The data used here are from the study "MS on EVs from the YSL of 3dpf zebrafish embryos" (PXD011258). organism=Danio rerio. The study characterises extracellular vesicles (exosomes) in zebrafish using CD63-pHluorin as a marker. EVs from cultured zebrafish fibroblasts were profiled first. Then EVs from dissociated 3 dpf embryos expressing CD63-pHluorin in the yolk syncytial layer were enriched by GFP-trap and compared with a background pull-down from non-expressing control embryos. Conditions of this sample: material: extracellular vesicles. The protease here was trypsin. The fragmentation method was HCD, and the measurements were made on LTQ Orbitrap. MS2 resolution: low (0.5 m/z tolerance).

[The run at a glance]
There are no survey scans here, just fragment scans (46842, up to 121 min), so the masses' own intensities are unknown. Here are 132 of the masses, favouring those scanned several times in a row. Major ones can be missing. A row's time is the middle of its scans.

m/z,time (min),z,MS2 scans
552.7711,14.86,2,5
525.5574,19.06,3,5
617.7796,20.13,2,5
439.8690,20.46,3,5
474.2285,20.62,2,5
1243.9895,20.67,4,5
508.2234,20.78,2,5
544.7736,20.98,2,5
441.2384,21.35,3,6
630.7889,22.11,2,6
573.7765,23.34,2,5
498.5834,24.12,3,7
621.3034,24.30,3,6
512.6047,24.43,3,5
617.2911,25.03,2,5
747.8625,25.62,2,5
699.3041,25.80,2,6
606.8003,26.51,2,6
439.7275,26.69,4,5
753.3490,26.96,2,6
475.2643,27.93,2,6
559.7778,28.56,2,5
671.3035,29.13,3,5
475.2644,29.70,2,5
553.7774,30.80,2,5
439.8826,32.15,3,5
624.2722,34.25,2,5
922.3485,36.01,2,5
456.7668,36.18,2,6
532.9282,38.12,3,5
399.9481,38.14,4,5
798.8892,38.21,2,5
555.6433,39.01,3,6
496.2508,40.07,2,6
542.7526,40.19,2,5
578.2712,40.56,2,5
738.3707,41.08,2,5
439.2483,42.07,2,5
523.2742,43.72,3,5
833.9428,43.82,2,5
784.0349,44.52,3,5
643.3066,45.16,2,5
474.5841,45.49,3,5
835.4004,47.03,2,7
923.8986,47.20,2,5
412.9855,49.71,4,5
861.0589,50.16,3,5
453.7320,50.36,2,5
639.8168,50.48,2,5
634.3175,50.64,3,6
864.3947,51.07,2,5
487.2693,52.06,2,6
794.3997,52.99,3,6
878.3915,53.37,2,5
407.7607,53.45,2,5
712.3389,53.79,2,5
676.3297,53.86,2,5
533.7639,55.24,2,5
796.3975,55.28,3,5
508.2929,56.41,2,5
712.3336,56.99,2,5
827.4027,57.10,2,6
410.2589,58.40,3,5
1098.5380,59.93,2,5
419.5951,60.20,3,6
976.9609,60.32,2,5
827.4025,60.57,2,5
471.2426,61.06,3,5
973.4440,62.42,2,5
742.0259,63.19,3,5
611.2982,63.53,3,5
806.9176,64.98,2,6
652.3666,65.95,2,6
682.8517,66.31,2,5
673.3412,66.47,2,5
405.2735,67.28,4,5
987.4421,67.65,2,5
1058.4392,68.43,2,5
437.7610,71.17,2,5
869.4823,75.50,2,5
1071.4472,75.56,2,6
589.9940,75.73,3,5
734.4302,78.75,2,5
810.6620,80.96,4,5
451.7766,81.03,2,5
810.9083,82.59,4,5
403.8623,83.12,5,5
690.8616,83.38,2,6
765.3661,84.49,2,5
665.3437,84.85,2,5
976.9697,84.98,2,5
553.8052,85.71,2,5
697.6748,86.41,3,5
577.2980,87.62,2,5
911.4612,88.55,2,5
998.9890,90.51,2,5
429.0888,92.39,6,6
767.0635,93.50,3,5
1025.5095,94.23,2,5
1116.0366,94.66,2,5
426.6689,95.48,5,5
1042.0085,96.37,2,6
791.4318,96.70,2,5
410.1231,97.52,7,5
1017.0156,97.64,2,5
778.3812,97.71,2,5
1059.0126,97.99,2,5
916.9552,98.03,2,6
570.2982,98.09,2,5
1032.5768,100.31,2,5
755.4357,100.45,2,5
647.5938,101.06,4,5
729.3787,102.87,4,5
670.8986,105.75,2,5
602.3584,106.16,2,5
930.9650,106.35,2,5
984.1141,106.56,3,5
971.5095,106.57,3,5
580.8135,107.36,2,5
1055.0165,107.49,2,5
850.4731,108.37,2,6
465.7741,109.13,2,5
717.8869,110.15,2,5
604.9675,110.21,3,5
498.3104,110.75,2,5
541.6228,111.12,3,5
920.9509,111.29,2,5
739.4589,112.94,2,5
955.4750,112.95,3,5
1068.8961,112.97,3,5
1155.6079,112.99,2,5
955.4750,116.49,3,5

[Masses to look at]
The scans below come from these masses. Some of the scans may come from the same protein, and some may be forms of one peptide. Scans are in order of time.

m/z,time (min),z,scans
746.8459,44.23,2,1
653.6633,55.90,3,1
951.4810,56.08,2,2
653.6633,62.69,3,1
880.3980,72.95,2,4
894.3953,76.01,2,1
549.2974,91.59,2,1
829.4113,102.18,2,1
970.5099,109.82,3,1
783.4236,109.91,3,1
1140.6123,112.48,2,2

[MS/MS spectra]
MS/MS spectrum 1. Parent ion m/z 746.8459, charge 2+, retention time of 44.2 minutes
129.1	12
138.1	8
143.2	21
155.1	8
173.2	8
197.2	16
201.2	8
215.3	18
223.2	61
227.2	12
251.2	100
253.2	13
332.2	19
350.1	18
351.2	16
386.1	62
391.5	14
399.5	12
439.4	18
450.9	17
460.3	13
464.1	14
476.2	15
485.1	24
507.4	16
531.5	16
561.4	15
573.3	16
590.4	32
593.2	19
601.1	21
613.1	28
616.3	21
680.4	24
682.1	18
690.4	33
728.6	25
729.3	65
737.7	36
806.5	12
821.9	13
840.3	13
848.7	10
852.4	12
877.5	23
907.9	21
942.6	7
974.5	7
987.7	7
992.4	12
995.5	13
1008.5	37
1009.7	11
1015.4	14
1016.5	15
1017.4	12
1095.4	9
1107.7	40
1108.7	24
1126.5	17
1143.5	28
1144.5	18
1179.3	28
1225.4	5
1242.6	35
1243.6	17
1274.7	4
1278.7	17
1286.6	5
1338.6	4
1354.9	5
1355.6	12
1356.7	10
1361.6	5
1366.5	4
Peak labels: 386.1: y(3), 485.1: y(4), 616.3: y(5), 450.9: y(8)^2+, 1143.5: y(10), 1242.6: y(11), 1355.6: y(12), 251.2: b(2), 350.1: b(3), 593.2: b(5), 806.5: b(7), 877.5: b(8), 439.4: b(8)^2+, 1008.5: b(9), 1107.7: b(10), 680.4: b(12)^2+, 1338.6: y(12)-NH3, 332.2: b(3)-H2O, 223.2: a(2), 737.7: p-H2O^2+, 1108.7: b(10) iso1, 1144.5: y(10) iso1, 1243.6: y(11) iso1, 1356.7: y(12) iso1
Best match: HLVENNVAMVHDD
Confidence: very high
Alternatives: none found
Protein: Vitellogenin 2 (vtg2, Q1MTC4)

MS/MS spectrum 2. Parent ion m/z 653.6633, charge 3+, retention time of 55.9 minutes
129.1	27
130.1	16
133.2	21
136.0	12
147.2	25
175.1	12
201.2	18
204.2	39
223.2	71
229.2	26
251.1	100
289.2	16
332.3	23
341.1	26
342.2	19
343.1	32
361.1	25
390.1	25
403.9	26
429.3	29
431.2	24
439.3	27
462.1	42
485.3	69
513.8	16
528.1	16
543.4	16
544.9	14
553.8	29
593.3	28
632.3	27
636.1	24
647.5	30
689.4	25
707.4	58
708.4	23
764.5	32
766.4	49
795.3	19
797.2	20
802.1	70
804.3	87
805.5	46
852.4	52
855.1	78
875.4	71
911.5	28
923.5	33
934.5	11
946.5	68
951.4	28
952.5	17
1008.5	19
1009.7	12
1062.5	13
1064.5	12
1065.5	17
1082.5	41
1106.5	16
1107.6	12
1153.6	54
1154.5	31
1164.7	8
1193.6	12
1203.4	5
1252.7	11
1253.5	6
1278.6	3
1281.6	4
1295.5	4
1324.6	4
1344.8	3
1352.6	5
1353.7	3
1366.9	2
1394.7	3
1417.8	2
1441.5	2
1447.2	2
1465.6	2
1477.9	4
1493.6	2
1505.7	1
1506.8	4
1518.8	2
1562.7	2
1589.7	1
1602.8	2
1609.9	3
Relative to scan 1, the neutral mass is about 466.29 Da heavier. The peaks in common include that scan's b(2), b(5), b(8)^2+ and b(9). Shifted by that mass: that scan's y(3) to 852.4 (y(7) here), y(4) to 951.4 (y(8) here), y(5) to 1082.5 (y(9) here), y(10) to 1609.9 (y(14) here).
Peak labels: 147.2: y(1), 543.4: y(5), 852.4: y(7), 951.4: y(8), 1082.5: y(9), 1153.6: y(10), 1252.7: y(11), 1609.9: y(14), 855.1: y(15)^2+, 911.5: y(16)^2+, 251.1: b(2), 593.3: b(5), 707.4: b(6), 403.9: b(7)^2+, 439.3: b(8)^2+, 1008.5: b(9), 766.4: b(13)^2+, 1602.8: b(14), 802.1: b(14)^2+, 129.1: y(1)-H2O, 934.5: y(8)-NH3, 1064.5: y(9)-H2O, 223.2: a(2), 708.4: b(6) iso1, 952.5: y(8) iso1, 1154.5: y(10) iso1, 1253.5: y(11) iso1
Best match: HLVENNVAMVH[+57.0215]DDAPLK
Confidence: low
Alternatives: HLVENNVAMVHD[+57.0215]DAPLK, very low
Protein: Vitellogenin 2 (vtg2, Q1MTC4), if the peptide is right

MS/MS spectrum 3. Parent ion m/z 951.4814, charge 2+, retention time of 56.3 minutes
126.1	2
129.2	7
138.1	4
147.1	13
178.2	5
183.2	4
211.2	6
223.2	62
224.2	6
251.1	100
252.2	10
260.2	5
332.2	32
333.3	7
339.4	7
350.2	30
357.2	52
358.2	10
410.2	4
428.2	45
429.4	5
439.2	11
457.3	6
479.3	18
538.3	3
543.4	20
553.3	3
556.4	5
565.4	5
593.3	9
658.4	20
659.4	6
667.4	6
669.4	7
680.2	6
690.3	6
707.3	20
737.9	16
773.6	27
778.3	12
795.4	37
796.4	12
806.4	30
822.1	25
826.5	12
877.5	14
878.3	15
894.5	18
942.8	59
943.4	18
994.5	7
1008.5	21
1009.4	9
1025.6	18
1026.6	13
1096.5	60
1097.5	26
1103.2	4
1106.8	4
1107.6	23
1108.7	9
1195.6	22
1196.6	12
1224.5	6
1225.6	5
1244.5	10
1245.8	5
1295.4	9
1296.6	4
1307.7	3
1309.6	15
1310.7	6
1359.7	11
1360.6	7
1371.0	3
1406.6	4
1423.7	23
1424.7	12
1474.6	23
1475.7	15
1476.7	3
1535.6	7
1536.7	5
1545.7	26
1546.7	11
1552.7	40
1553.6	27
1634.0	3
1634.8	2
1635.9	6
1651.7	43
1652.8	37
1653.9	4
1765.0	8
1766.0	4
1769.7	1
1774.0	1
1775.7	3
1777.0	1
Compared with scan 1, this peptide measures about 409.27 Da heavier. The peaks in common include that scan's b(2), b(3), b(5), b(7), b(8), b(9) and b(10). Moved by the same mass: scan 1's y(3) to 795.4 (y(7) here), y(4) to 894.5 (y(8) here), y(5) to 1025.6 (y(9) here), y(10) to 1552.7 (y(14) here), y(11) to 1651.7 (y(15) here).
Peak labels: 147.1: y(1), 260.2: y(2), 357.2: y(3), 428.2: y(4), 543.4: y(5), 658.4: y(6), 795.4: y(7), 894.5: y(8), 1025.6: y(9), 1096.5: y(10), 1195.6: y(11), 1309.6: y(12), 1423.7: y(13), 1552.7: y(14), 1651.7: y(15), 826.5: y(15)^2+, 1765.0: y(16), 251.1: b(2), 350.2: b(3), 479.3: b(4), 593.3: b(5), 707.3: b(6), 806.4: b(7), 877.5: b(8), 1008.5: b(9), 1107.6: b(10), 1244.5: b(11), 1359.7: b(12), 1474.6: b(13), 737.9: b(13)^2+, 1545.7: b(14), 773.6: b(14)^2+, 822.1: b(15)^2+, 129.2: y(1)-H2O, 339.4: y(3)-H2O, 1406.6: y(13)-NH3, 1535.6: y(14)-NH3, 332.2: b(3)-H2O, 690.3: b(6)-NH3, 223.2: a(2), 565.4: a(5), 778.3: y(7)-NH3 or a(7), 942.8: p-H2O^2+, 943.4: p-NH3^2+, 358.2: y(3) iso1, 429.4: y(4) iso1, 659.4: y(6) iso1, 796.4: y(7) iso1, 1009.4: b(9) iso1, 1026.6: y(9) iso1, 1097.5: y(10) iso1, 1108.7: b(10) iso1, 1196.6: y(11) iso1, 1310.7: y(12) iso1, 1360.6: b(12) iso1, 1424.7: y(13) iso1, 1475.7: b(13) iso1, 1536.7: y(14)-NH3 iso1, 1546.7: b(14) iso1, 1553.6: y(14) iso1, 1652.8: y(15) iso1, 1766.0: y(16) iso1
Best match: HLVENNVAMVHDDAPLK
Confidence: very high
Alternatives: none found
Protein: Vitellogenin 2 (vtg2, Q1MTC4)

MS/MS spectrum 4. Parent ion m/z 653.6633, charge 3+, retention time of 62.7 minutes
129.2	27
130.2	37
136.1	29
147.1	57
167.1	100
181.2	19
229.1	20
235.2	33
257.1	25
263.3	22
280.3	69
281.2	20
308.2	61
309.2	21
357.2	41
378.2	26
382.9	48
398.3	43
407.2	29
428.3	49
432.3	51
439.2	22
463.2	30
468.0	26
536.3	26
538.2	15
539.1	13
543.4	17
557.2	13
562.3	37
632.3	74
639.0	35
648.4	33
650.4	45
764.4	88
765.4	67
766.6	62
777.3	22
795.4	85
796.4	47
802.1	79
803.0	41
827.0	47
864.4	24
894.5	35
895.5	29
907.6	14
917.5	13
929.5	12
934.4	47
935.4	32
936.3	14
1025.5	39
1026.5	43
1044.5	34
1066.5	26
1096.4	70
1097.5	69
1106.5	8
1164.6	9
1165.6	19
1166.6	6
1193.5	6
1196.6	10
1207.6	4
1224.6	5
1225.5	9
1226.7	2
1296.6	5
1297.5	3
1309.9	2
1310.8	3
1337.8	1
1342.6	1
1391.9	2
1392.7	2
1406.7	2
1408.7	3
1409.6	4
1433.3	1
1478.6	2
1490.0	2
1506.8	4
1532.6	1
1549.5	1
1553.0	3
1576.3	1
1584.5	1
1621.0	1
Peak labels: 147.1: y(1), 357.2: y(3), 428.3: y(4), 543.4: y(5), 795.4: y(7), 398.3: y(7)^2+, 894.5: y(8), 1025.5: y(9), 1096.4: y(10), 308.2: b(2), 407.2: b(3), 536.3: b(4), 650.4: b(5), 764.4: b(6), 382.9: b(6)^2+, 432.3: b(7)^2+, 934.4: b(8), 468.0: b(8)^2+, 1164.6: b(10), 802.1: b(14)^2+, 129.2: y(1)-H2O, 1406.7: y(13)-NH3, 632.3: b(5)-H2O, 167.1: a(1), 280.3: a(2), 439.2: y(8)-NH3^2+ or y(8)-H2O^2+, 777.3: y(14)^2+ or y(7)-H2O, 796.4: y(7) iso1, 935.4: b(8) iso1
Best match: H[+57.0215]LVENNVAMVHDDAPLK
Confidence: low
Alternatives: [+57.0215]-HLVENNVAMVHDDAPLK, very low
Protein: Vitellogenin 2 (vtg2, Q1MTC4), if the peptide is right

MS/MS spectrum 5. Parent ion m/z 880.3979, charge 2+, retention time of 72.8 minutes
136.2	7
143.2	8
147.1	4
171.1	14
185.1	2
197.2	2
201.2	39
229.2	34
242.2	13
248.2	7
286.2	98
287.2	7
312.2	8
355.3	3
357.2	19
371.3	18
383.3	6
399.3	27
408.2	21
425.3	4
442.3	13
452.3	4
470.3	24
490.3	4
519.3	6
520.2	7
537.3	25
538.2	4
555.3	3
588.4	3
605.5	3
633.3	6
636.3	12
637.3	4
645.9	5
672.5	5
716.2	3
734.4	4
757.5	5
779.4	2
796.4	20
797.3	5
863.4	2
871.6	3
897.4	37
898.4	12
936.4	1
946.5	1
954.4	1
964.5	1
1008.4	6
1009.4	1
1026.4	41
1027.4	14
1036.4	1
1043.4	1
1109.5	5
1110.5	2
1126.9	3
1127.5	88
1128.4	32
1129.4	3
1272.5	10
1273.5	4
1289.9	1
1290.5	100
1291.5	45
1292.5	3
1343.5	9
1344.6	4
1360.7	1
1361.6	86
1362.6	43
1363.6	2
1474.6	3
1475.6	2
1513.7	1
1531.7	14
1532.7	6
Peak labels: 147.1: y(1), 248.2: y(2), 408.2: y(3), 537.3: y(4), 636.3: y(5), 796.4: y(6), 897.4: y(7), 1026.4: y(8), 1127.5: y(9), 1290.5: y(10), 645.9: y(10)^2+, 1361.6: y(11), 1474.6: y(12), 1531.7: y(13), 229.2: b(2), 286.2: b(3), 399.3: b(4), 470.3: b(5), 633.3: b(6), 734.4: b(7), 863.4: b(8), 964.5: b(9), 519.3: y(4)-H2O, 520.2: y(4)-NH3, 779.4: y(6)-NH3, 1008.4: y(8)-H2O, 1109.5: y(9)-H2O, 555.3: y(9)-H2O^2+, 1272.5: y(10)-H2O, 1343.5: y(11)-H2O, 1513.7: y(13)-H2O, 452.3: b(5)-H2O, 716.2: b(7)-H2O, 946.5: b(9)-H2O, 201.2: a(2), 371.3: a(4), 442.3: a(5), 605.5: a(6), 871.6: p-H2O^2+, 136.2: imm(Y), 538.2: y(4) iso1, 637.3: y(5) iso1, 797.3: y(6) iso1, 898.4: y(7) iso1, 1027.4: y(8) iso1, 1128.4: y(9) iso1, 1291.5: y(10) iso1, 1362.6: y(11) iso1, 1475.6: y(12) iso1, 1532.7: y(13) iso1
Best match: DIGLAYTETC[+57.0215]VEC[+57.0215]TK
Confidence: very high
Alternatives: none found
Protein: Vitellogenin 2 (vtg2, Q1MTC4)

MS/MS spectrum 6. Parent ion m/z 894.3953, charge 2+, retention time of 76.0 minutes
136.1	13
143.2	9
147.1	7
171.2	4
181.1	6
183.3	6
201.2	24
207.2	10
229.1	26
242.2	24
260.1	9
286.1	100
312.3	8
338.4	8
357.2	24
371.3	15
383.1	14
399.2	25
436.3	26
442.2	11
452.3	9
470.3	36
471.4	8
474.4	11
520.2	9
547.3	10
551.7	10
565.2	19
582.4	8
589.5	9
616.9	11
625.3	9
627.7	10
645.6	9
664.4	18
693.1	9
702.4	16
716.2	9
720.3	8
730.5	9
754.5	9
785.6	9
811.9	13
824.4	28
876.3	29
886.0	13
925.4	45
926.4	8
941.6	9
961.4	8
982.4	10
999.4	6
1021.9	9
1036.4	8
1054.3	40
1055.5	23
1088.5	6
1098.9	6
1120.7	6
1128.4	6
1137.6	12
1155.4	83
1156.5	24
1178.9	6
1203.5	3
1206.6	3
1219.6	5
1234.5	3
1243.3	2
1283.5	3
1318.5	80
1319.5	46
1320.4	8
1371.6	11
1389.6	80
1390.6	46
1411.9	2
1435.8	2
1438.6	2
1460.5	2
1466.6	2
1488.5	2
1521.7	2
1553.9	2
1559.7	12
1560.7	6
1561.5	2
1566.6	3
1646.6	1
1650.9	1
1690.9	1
Against scan 5, this peptide measures about 27.99 Da heavier. The peaks in common include that scan's b(2), b(3), b(4), b(5) and y(1). Shifted by that mass: scan 5's y(3) to 436.3, y(4) to 565.2, y(5) to 664.4, y(6) to 824.4, y(7) to 925.4.
Peak labels: 147.1: y(1), 436.3: y(3), 565.2: y(4), 664.4: y(5), 824.4: y(6), 925.4: y(7), 1054.3: y(8), 1155.4: y(9), 1318.5: y(10), 1389.6: y(11), 1559.7: y(13), 229.1: b(2), 286.1: b(3), 399.2: b(4), 470.3: b(5), 1036.4: y(8)-H2O, 1371.6: y(11)-H2O, 452.3: b(5)-H2O, 1206.6: b(11)-NH3, 201.2: a(2), 371.3: a(4), 136.1: imm(Y), 471.4: b(5) iso1, 926.4: y(7) iso1, 1055.5: y(8) iso1, 1156.5: y(9) iso1, 1319.5: y(10) iso1, 1390.6: y(11) iso1, 1560.7: y(13) iso1
Best match: DIGLAYTETC[+57.0215]VEC[+57.0215]T[+27.9949]K
Confidence: high
Alternatives: none found
Protein: Vitellogenin 2 (vtg2, Q1MTC4)

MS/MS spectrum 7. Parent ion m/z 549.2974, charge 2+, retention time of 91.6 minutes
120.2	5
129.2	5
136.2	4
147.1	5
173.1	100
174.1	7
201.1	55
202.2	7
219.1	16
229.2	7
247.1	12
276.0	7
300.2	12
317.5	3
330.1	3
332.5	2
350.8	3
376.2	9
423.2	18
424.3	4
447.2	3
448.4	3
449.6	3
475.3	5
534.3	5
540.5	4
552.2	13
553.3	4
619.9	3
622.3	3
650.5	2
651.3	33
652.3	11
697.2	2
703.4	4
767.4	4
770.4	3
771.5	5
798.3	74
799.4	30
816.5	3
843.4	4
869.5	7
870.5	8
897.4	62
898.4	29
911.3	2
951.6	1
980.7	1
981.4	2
Peak labels: 147.1: y(1), 276.0: y(2), 423.2: y(3), 552.2: y(4), 651.3: y(5), 798.3: y(6), 897.4: y(7), 201.1: b(2), 300.2: b(3), 447.2: b(4), 951.6: b(8), 534.3: y(4)-H2O, 173.1: a(2), 540.5: p-H2O^2+, 120.2: imm(F), 424.3: y(3) iso1, 553.3: y(4) iso1, 652.3: y(5) iso1, 799.4: y(6) iso1, 898.4: y(7) iso1
Best match: SLVFVEFEK
Confidence: very high
Alternatives: none found
Protein: Vitellogenin 2 (vtg2, Q1MTC4)

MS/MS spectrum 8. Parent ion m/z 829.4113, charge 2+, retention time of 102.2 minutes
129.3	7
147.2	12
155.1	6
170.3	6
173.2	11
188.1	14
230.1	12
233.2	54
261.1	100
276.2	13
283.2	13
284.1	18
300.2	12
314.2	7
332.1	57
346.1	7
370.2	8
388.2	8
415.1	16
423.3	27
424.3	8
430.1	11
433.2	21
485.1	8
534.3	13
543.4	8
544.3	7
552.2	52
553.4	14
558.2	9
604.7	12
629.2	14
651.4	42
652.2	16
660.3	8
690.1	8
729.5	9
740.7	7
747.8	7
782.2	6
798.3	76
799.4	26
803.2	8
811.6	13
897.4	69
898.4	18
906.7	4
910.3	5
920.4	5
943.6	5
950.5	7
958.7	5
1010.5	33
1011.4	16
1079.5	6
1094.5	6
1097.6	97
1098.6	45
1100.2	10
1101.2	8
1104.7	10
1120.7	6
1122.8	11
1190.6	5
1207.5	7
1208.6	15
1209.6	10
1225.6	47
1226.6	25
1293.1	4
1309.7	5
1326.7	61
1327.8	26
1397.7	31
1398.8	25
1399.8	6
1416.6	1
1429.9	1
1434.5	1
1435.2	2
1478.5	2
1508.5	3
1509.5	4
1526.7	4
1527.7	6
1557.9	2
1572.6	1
Compared with scan 7, the neutral mass is about 560.23 Da heavier. Shared peaks include scan 7's y(1), y(2), y(3), y(4), y(5), y(6) and y(7).
Peak labels: 147.2: y(1), 276.2: y(2), 423.3: y(3), 552.2: y(4), 651.4: y(5), 798.3: y(6), 897.4: y(7), 1010.5: y(8), 1097.6: y(9), 1225.6: y(10), 1326.7: y(11), 1397.7: y(12), 1526.7: y(13), 261.1: b(2), 332.1: b(3), 433.2: b(4), 534.3: y(4)-H2O, 1079.5: y(9)-H2O, 1208.6: y(10)-NH3, 1309.7: y(11)-NH3, 314.2: b(3)-H2O, 415.1: b(4)-H2O, 233.2: a(2), 424.3: y(3) iso1, 553.4: y(4) iso1, 652.2: y(5) iso1, 799.4: y(6) iso1, 898.4: y(7) iso1, 1011.4: y(8) iso1, 1098.6: y(9) iso1, 1209.6: y(10)-NH3 iso1, 1226.6: y(10) iso1, 1327.8: y(11) iso1, 1398.8: y(12) iso1
Best match: MEATQSLVFVEFEK
Confidence: very high
Alternatives: none found
Protein: Vitellogenin 2 (vtg2, Q1MTC4)

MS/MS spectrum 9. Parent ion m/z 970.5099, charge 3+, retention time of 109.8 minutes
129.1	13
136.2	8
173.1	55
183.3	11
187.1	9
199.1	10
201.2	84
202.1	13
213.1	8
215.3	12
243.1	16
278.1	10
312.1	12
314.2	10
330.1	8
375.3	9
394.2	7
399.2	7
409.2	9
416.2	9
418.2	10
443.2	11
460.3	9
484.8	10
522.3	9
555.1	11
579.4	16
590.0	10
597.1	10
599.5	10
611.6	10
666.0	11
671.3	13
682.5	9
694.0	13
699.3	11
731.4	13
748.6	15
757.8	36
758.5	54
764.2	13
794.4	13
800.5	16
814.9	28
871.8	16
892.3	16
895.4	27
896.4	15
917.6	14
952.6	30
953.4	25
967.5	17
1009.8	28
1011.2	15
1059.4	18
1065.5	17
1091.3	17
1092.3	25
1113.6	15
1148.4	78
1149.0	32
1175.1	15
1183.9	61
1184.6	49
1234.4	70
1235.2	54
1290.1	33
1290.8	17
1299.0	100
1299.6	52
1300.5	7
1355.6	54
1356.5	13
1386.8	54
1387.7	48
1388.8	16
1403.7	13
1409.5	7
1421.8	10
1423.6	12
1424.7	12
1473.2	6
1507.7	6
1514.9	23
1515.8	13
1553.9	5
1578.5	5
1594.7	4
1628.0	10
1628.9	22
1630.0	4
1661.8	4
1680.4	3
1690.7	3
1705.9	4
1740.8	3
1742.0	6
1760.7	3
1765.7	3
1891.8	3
Peak labels: 418.2: y(4), 731.4: y(7), 1386.8: y(14), 694.0: y(14)^2+, 1514.9: y(15), 757.8: y(15)^2+, 1628.0: y(16), 814.9: y(16)^2+, 952.6: y(18)^2+, 1009.8: y(19)^2+, 1091.3: y(20)^2+, 1148.4: y(21)^2+, 1183.9: y(22)^2+, 1234.4: y(23)^2+, 1299.0: y(24)^2+, 1355.6: y(25)^2+, 201.2: b(2), 314.2: b(3), 443.2: b(4), 129.1: y(1)-H2O, 173.1: a(2), 136.2: imm(Y), 1387.7: y(14) iso1, 1515.8: y(15) iso1
Best match: SLIETANYNYIIKPS[+27.9949]DSGALIAEATVK
Confidence: high
Alternatives: none found
Protein: Vitellogenin 2 (vtg2, Q1MTC4)

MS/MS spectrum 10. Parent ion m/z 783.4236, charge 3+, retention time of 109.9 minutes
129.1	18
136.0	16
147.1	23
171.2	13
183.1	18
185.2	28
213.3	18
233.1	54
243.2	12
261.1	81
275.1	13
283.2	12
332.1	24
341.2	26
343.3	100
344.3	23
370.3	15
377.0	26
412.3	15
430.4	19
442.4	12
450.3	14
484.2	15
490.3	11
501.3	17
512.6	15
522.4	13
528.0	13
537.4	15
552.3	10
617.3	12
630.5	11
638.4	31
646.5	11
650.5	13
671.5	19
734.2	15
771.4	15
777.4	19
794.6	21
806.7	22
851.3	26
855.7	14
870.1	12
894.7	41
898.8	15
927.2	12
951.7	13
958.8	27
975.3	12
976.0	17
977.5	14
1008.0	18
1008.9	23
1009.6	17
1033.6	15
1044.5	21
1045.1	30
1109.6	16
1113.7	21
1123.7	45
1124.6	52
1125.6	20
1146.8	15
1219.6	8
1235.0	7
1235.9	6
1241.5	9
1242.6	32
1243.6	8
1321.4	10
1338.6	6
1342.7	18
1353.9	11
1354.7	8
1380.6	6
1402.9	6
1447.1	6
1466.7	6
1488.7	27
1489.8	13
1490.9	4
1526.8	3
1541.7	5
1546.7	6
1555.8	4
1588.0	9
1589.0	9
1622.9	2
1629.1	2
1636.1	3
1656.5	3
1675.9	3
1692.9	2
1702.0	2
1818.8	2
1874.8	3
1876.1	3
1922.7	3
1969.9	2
Compared with scan 8, this peptide measures about 690.44 Da heavier. Recurring here: that scan's b(2), b(3) and y(1). Moved by the same mass: that scan's y(3) to 1113.7 (y(10) here), y(4) to 1242.6 (y(11) here), y(6) to 1488.7 (y(13) here), y(7) to 1588.0 (y(14) here).
Peak labels: 147.1: y(1), 343.3: y(3), 638.4: y(6), 1113.7: y(10), 1242.6: y(11), 671.5: y(12)^2+, 1488.7: y(13), 1588.0: y(14), 794.6: y(14)^2+, 851.3: y(15)^2+, 894.7: y(16)^2+, 958.8: y(17)^2+, 1008.9: y(18)^2+, 1044.5: y(19)^2+, 261.1: b(2), 332.1: b(3), 129.1: y(1)-H2O, 243.2: b(2)-H2O, 233.1: a(2), 1243.6: y(11) iso1, 1489.8: y(13) iso1, 1589.0: y(14) iso1
Best match: MEATQSLVFVEFEKAPVVPVK
Confidence: very high
Alternatives: none found
Protein: Vitellogenin 2 (vtg2, Q1MTC4)

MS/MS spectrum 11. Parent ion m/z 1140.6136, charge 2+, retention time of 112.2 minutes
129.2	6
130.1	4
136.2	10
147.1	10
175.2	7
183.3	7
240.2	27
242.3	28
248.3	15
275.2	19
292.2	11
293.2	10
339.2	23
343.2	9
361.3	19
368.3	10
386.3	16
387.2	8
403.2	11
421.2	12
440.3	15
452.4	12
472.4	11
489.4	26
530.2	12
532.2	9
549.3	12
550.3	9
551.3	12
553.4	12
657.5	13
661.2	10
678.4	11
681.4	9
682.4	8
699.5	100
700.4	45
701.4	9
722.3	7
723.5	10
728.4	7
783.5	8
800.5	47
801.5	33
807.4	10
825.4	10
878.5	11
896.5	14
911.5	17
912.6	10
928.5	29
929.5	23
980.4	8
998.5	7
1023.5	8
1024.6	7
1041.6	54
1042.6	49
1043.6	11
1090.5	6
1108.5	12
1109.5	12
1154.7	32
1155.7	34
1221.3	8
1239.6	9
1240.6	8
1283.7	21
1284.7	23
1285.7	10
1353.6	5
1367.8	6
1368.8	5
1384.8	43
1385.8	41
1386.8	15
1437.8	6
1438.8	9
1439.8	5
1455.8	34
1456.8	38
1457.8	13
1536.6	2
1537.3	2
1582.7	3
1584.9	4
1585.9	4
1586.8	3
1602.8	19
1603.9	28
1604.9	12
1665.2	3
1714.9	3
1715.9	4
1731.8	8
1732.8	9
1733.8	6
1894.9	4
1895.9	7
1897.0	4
Peak labels: 147.1: y(1), 248.3: y(2), 361.3: y(3), 489.4: y(4), 699.5: y(6), 800.5: y(7), 928.5: y(8), 1041.6: y(9), 1154.7: y(10), 1283.7: y(11), 1384.8: y(12), 1455.8: y(13), 728.4: y(13)^2+, 1602.8: y(14), 1731.8: y(15), 1894.9: y(16), 386.3: b(4), 549.3: b(5), 678.4: b(6), 825.4: b(7), 896.5: b(8), 1239.6: b(11), 129.2: y(1)-H2O, 343.2: y(3)-H2O, 472.4: y(4)-NH3, 681.4: y(6)-H2O, 783.5: y(7)-NH3, 911.5: y(8)-NH3, 1367.8: y(12)-NH3, 1437.8: y(13)-H2O, 1438.8: y(13)-NH3, 1584.9: y(14)-H2O, 1714.9: y(15)-NH3, 240.2: b(3)-H2O, 368.3: b(4)-H2O, 532.2: b(5)-NH3, 661.2: b(6)-NH3, 807.4: b(7)-H2O, 878.5: b(8)-H2O, 980.4: b(9)-NH3, 1108.5: b(10)-H2O, 1109.5: b(10)-NH3, 700.4: y(6) iso1, 912.6: y(8)-NH3 iso1, 1240.6: b(11) iso1, 1368.8: y(12)-NH3 iso1, 1385.8: y(12) iso1, 1439.8: y(13)-NH3 iso1, 1456.8: y(13) iso1, 1715.9: y(15)-NH3 iso1, 1732.8: y(15) iso1
Best match: GSLQYEFATEILQTPIQLTK
Confidence: very high
Alternatives: none found
Protein: Vitellogenin 2 (vtg2, Q1MTC4)

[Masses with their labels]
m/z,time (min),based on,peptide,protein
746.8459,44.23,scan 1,HLVENNVAMVHDD,vtg2
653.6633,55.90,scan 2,HLVENNVAMVH[+57.0215]DDAPLK (uncertain),"vtg2, if the peptide is right"
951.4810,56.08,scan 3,HLVENNVAMVHDDAPLK,vtg2
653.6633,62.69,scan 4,H[+57.0215]LVENNVAMVHDDAPLK (only a guess),"vtg2, if the peptide is right"
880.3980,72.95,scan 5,DIGLAYTETC[+57.0215]VEC[+57.0215]TK,vtg2
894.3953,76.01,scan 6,DIGLAYTETC[+57.0215]VEC[+57.0215]T[+27.9949]K,vtg2
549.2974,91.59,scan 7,SLVFVEFEK,vtg2
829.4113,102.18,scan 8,MEATQSLVFVEFEK,vtg2
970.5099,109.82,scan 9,SLIETANYNYIIKPS[+27.9949]DSGALIAEATVK,vtg2
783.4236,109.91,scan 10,MEATQSLVFVEFEKAPVVPVK,vtg2
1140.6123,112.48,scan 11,GSLQYEFATEILQTPIQLTK,vtg2

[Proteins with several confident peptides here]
- Scans 1, 3, 5, 6, 7, 8, 9, 10 and 11: 8 peptides of Vitellogenin 2 (vtg2, Q1MTC4). These scans cover residues 195-209, 213-239, 256-276, 283-302 and 316-332 of its 1631 residues. Scans 2 and 4 may belong here too.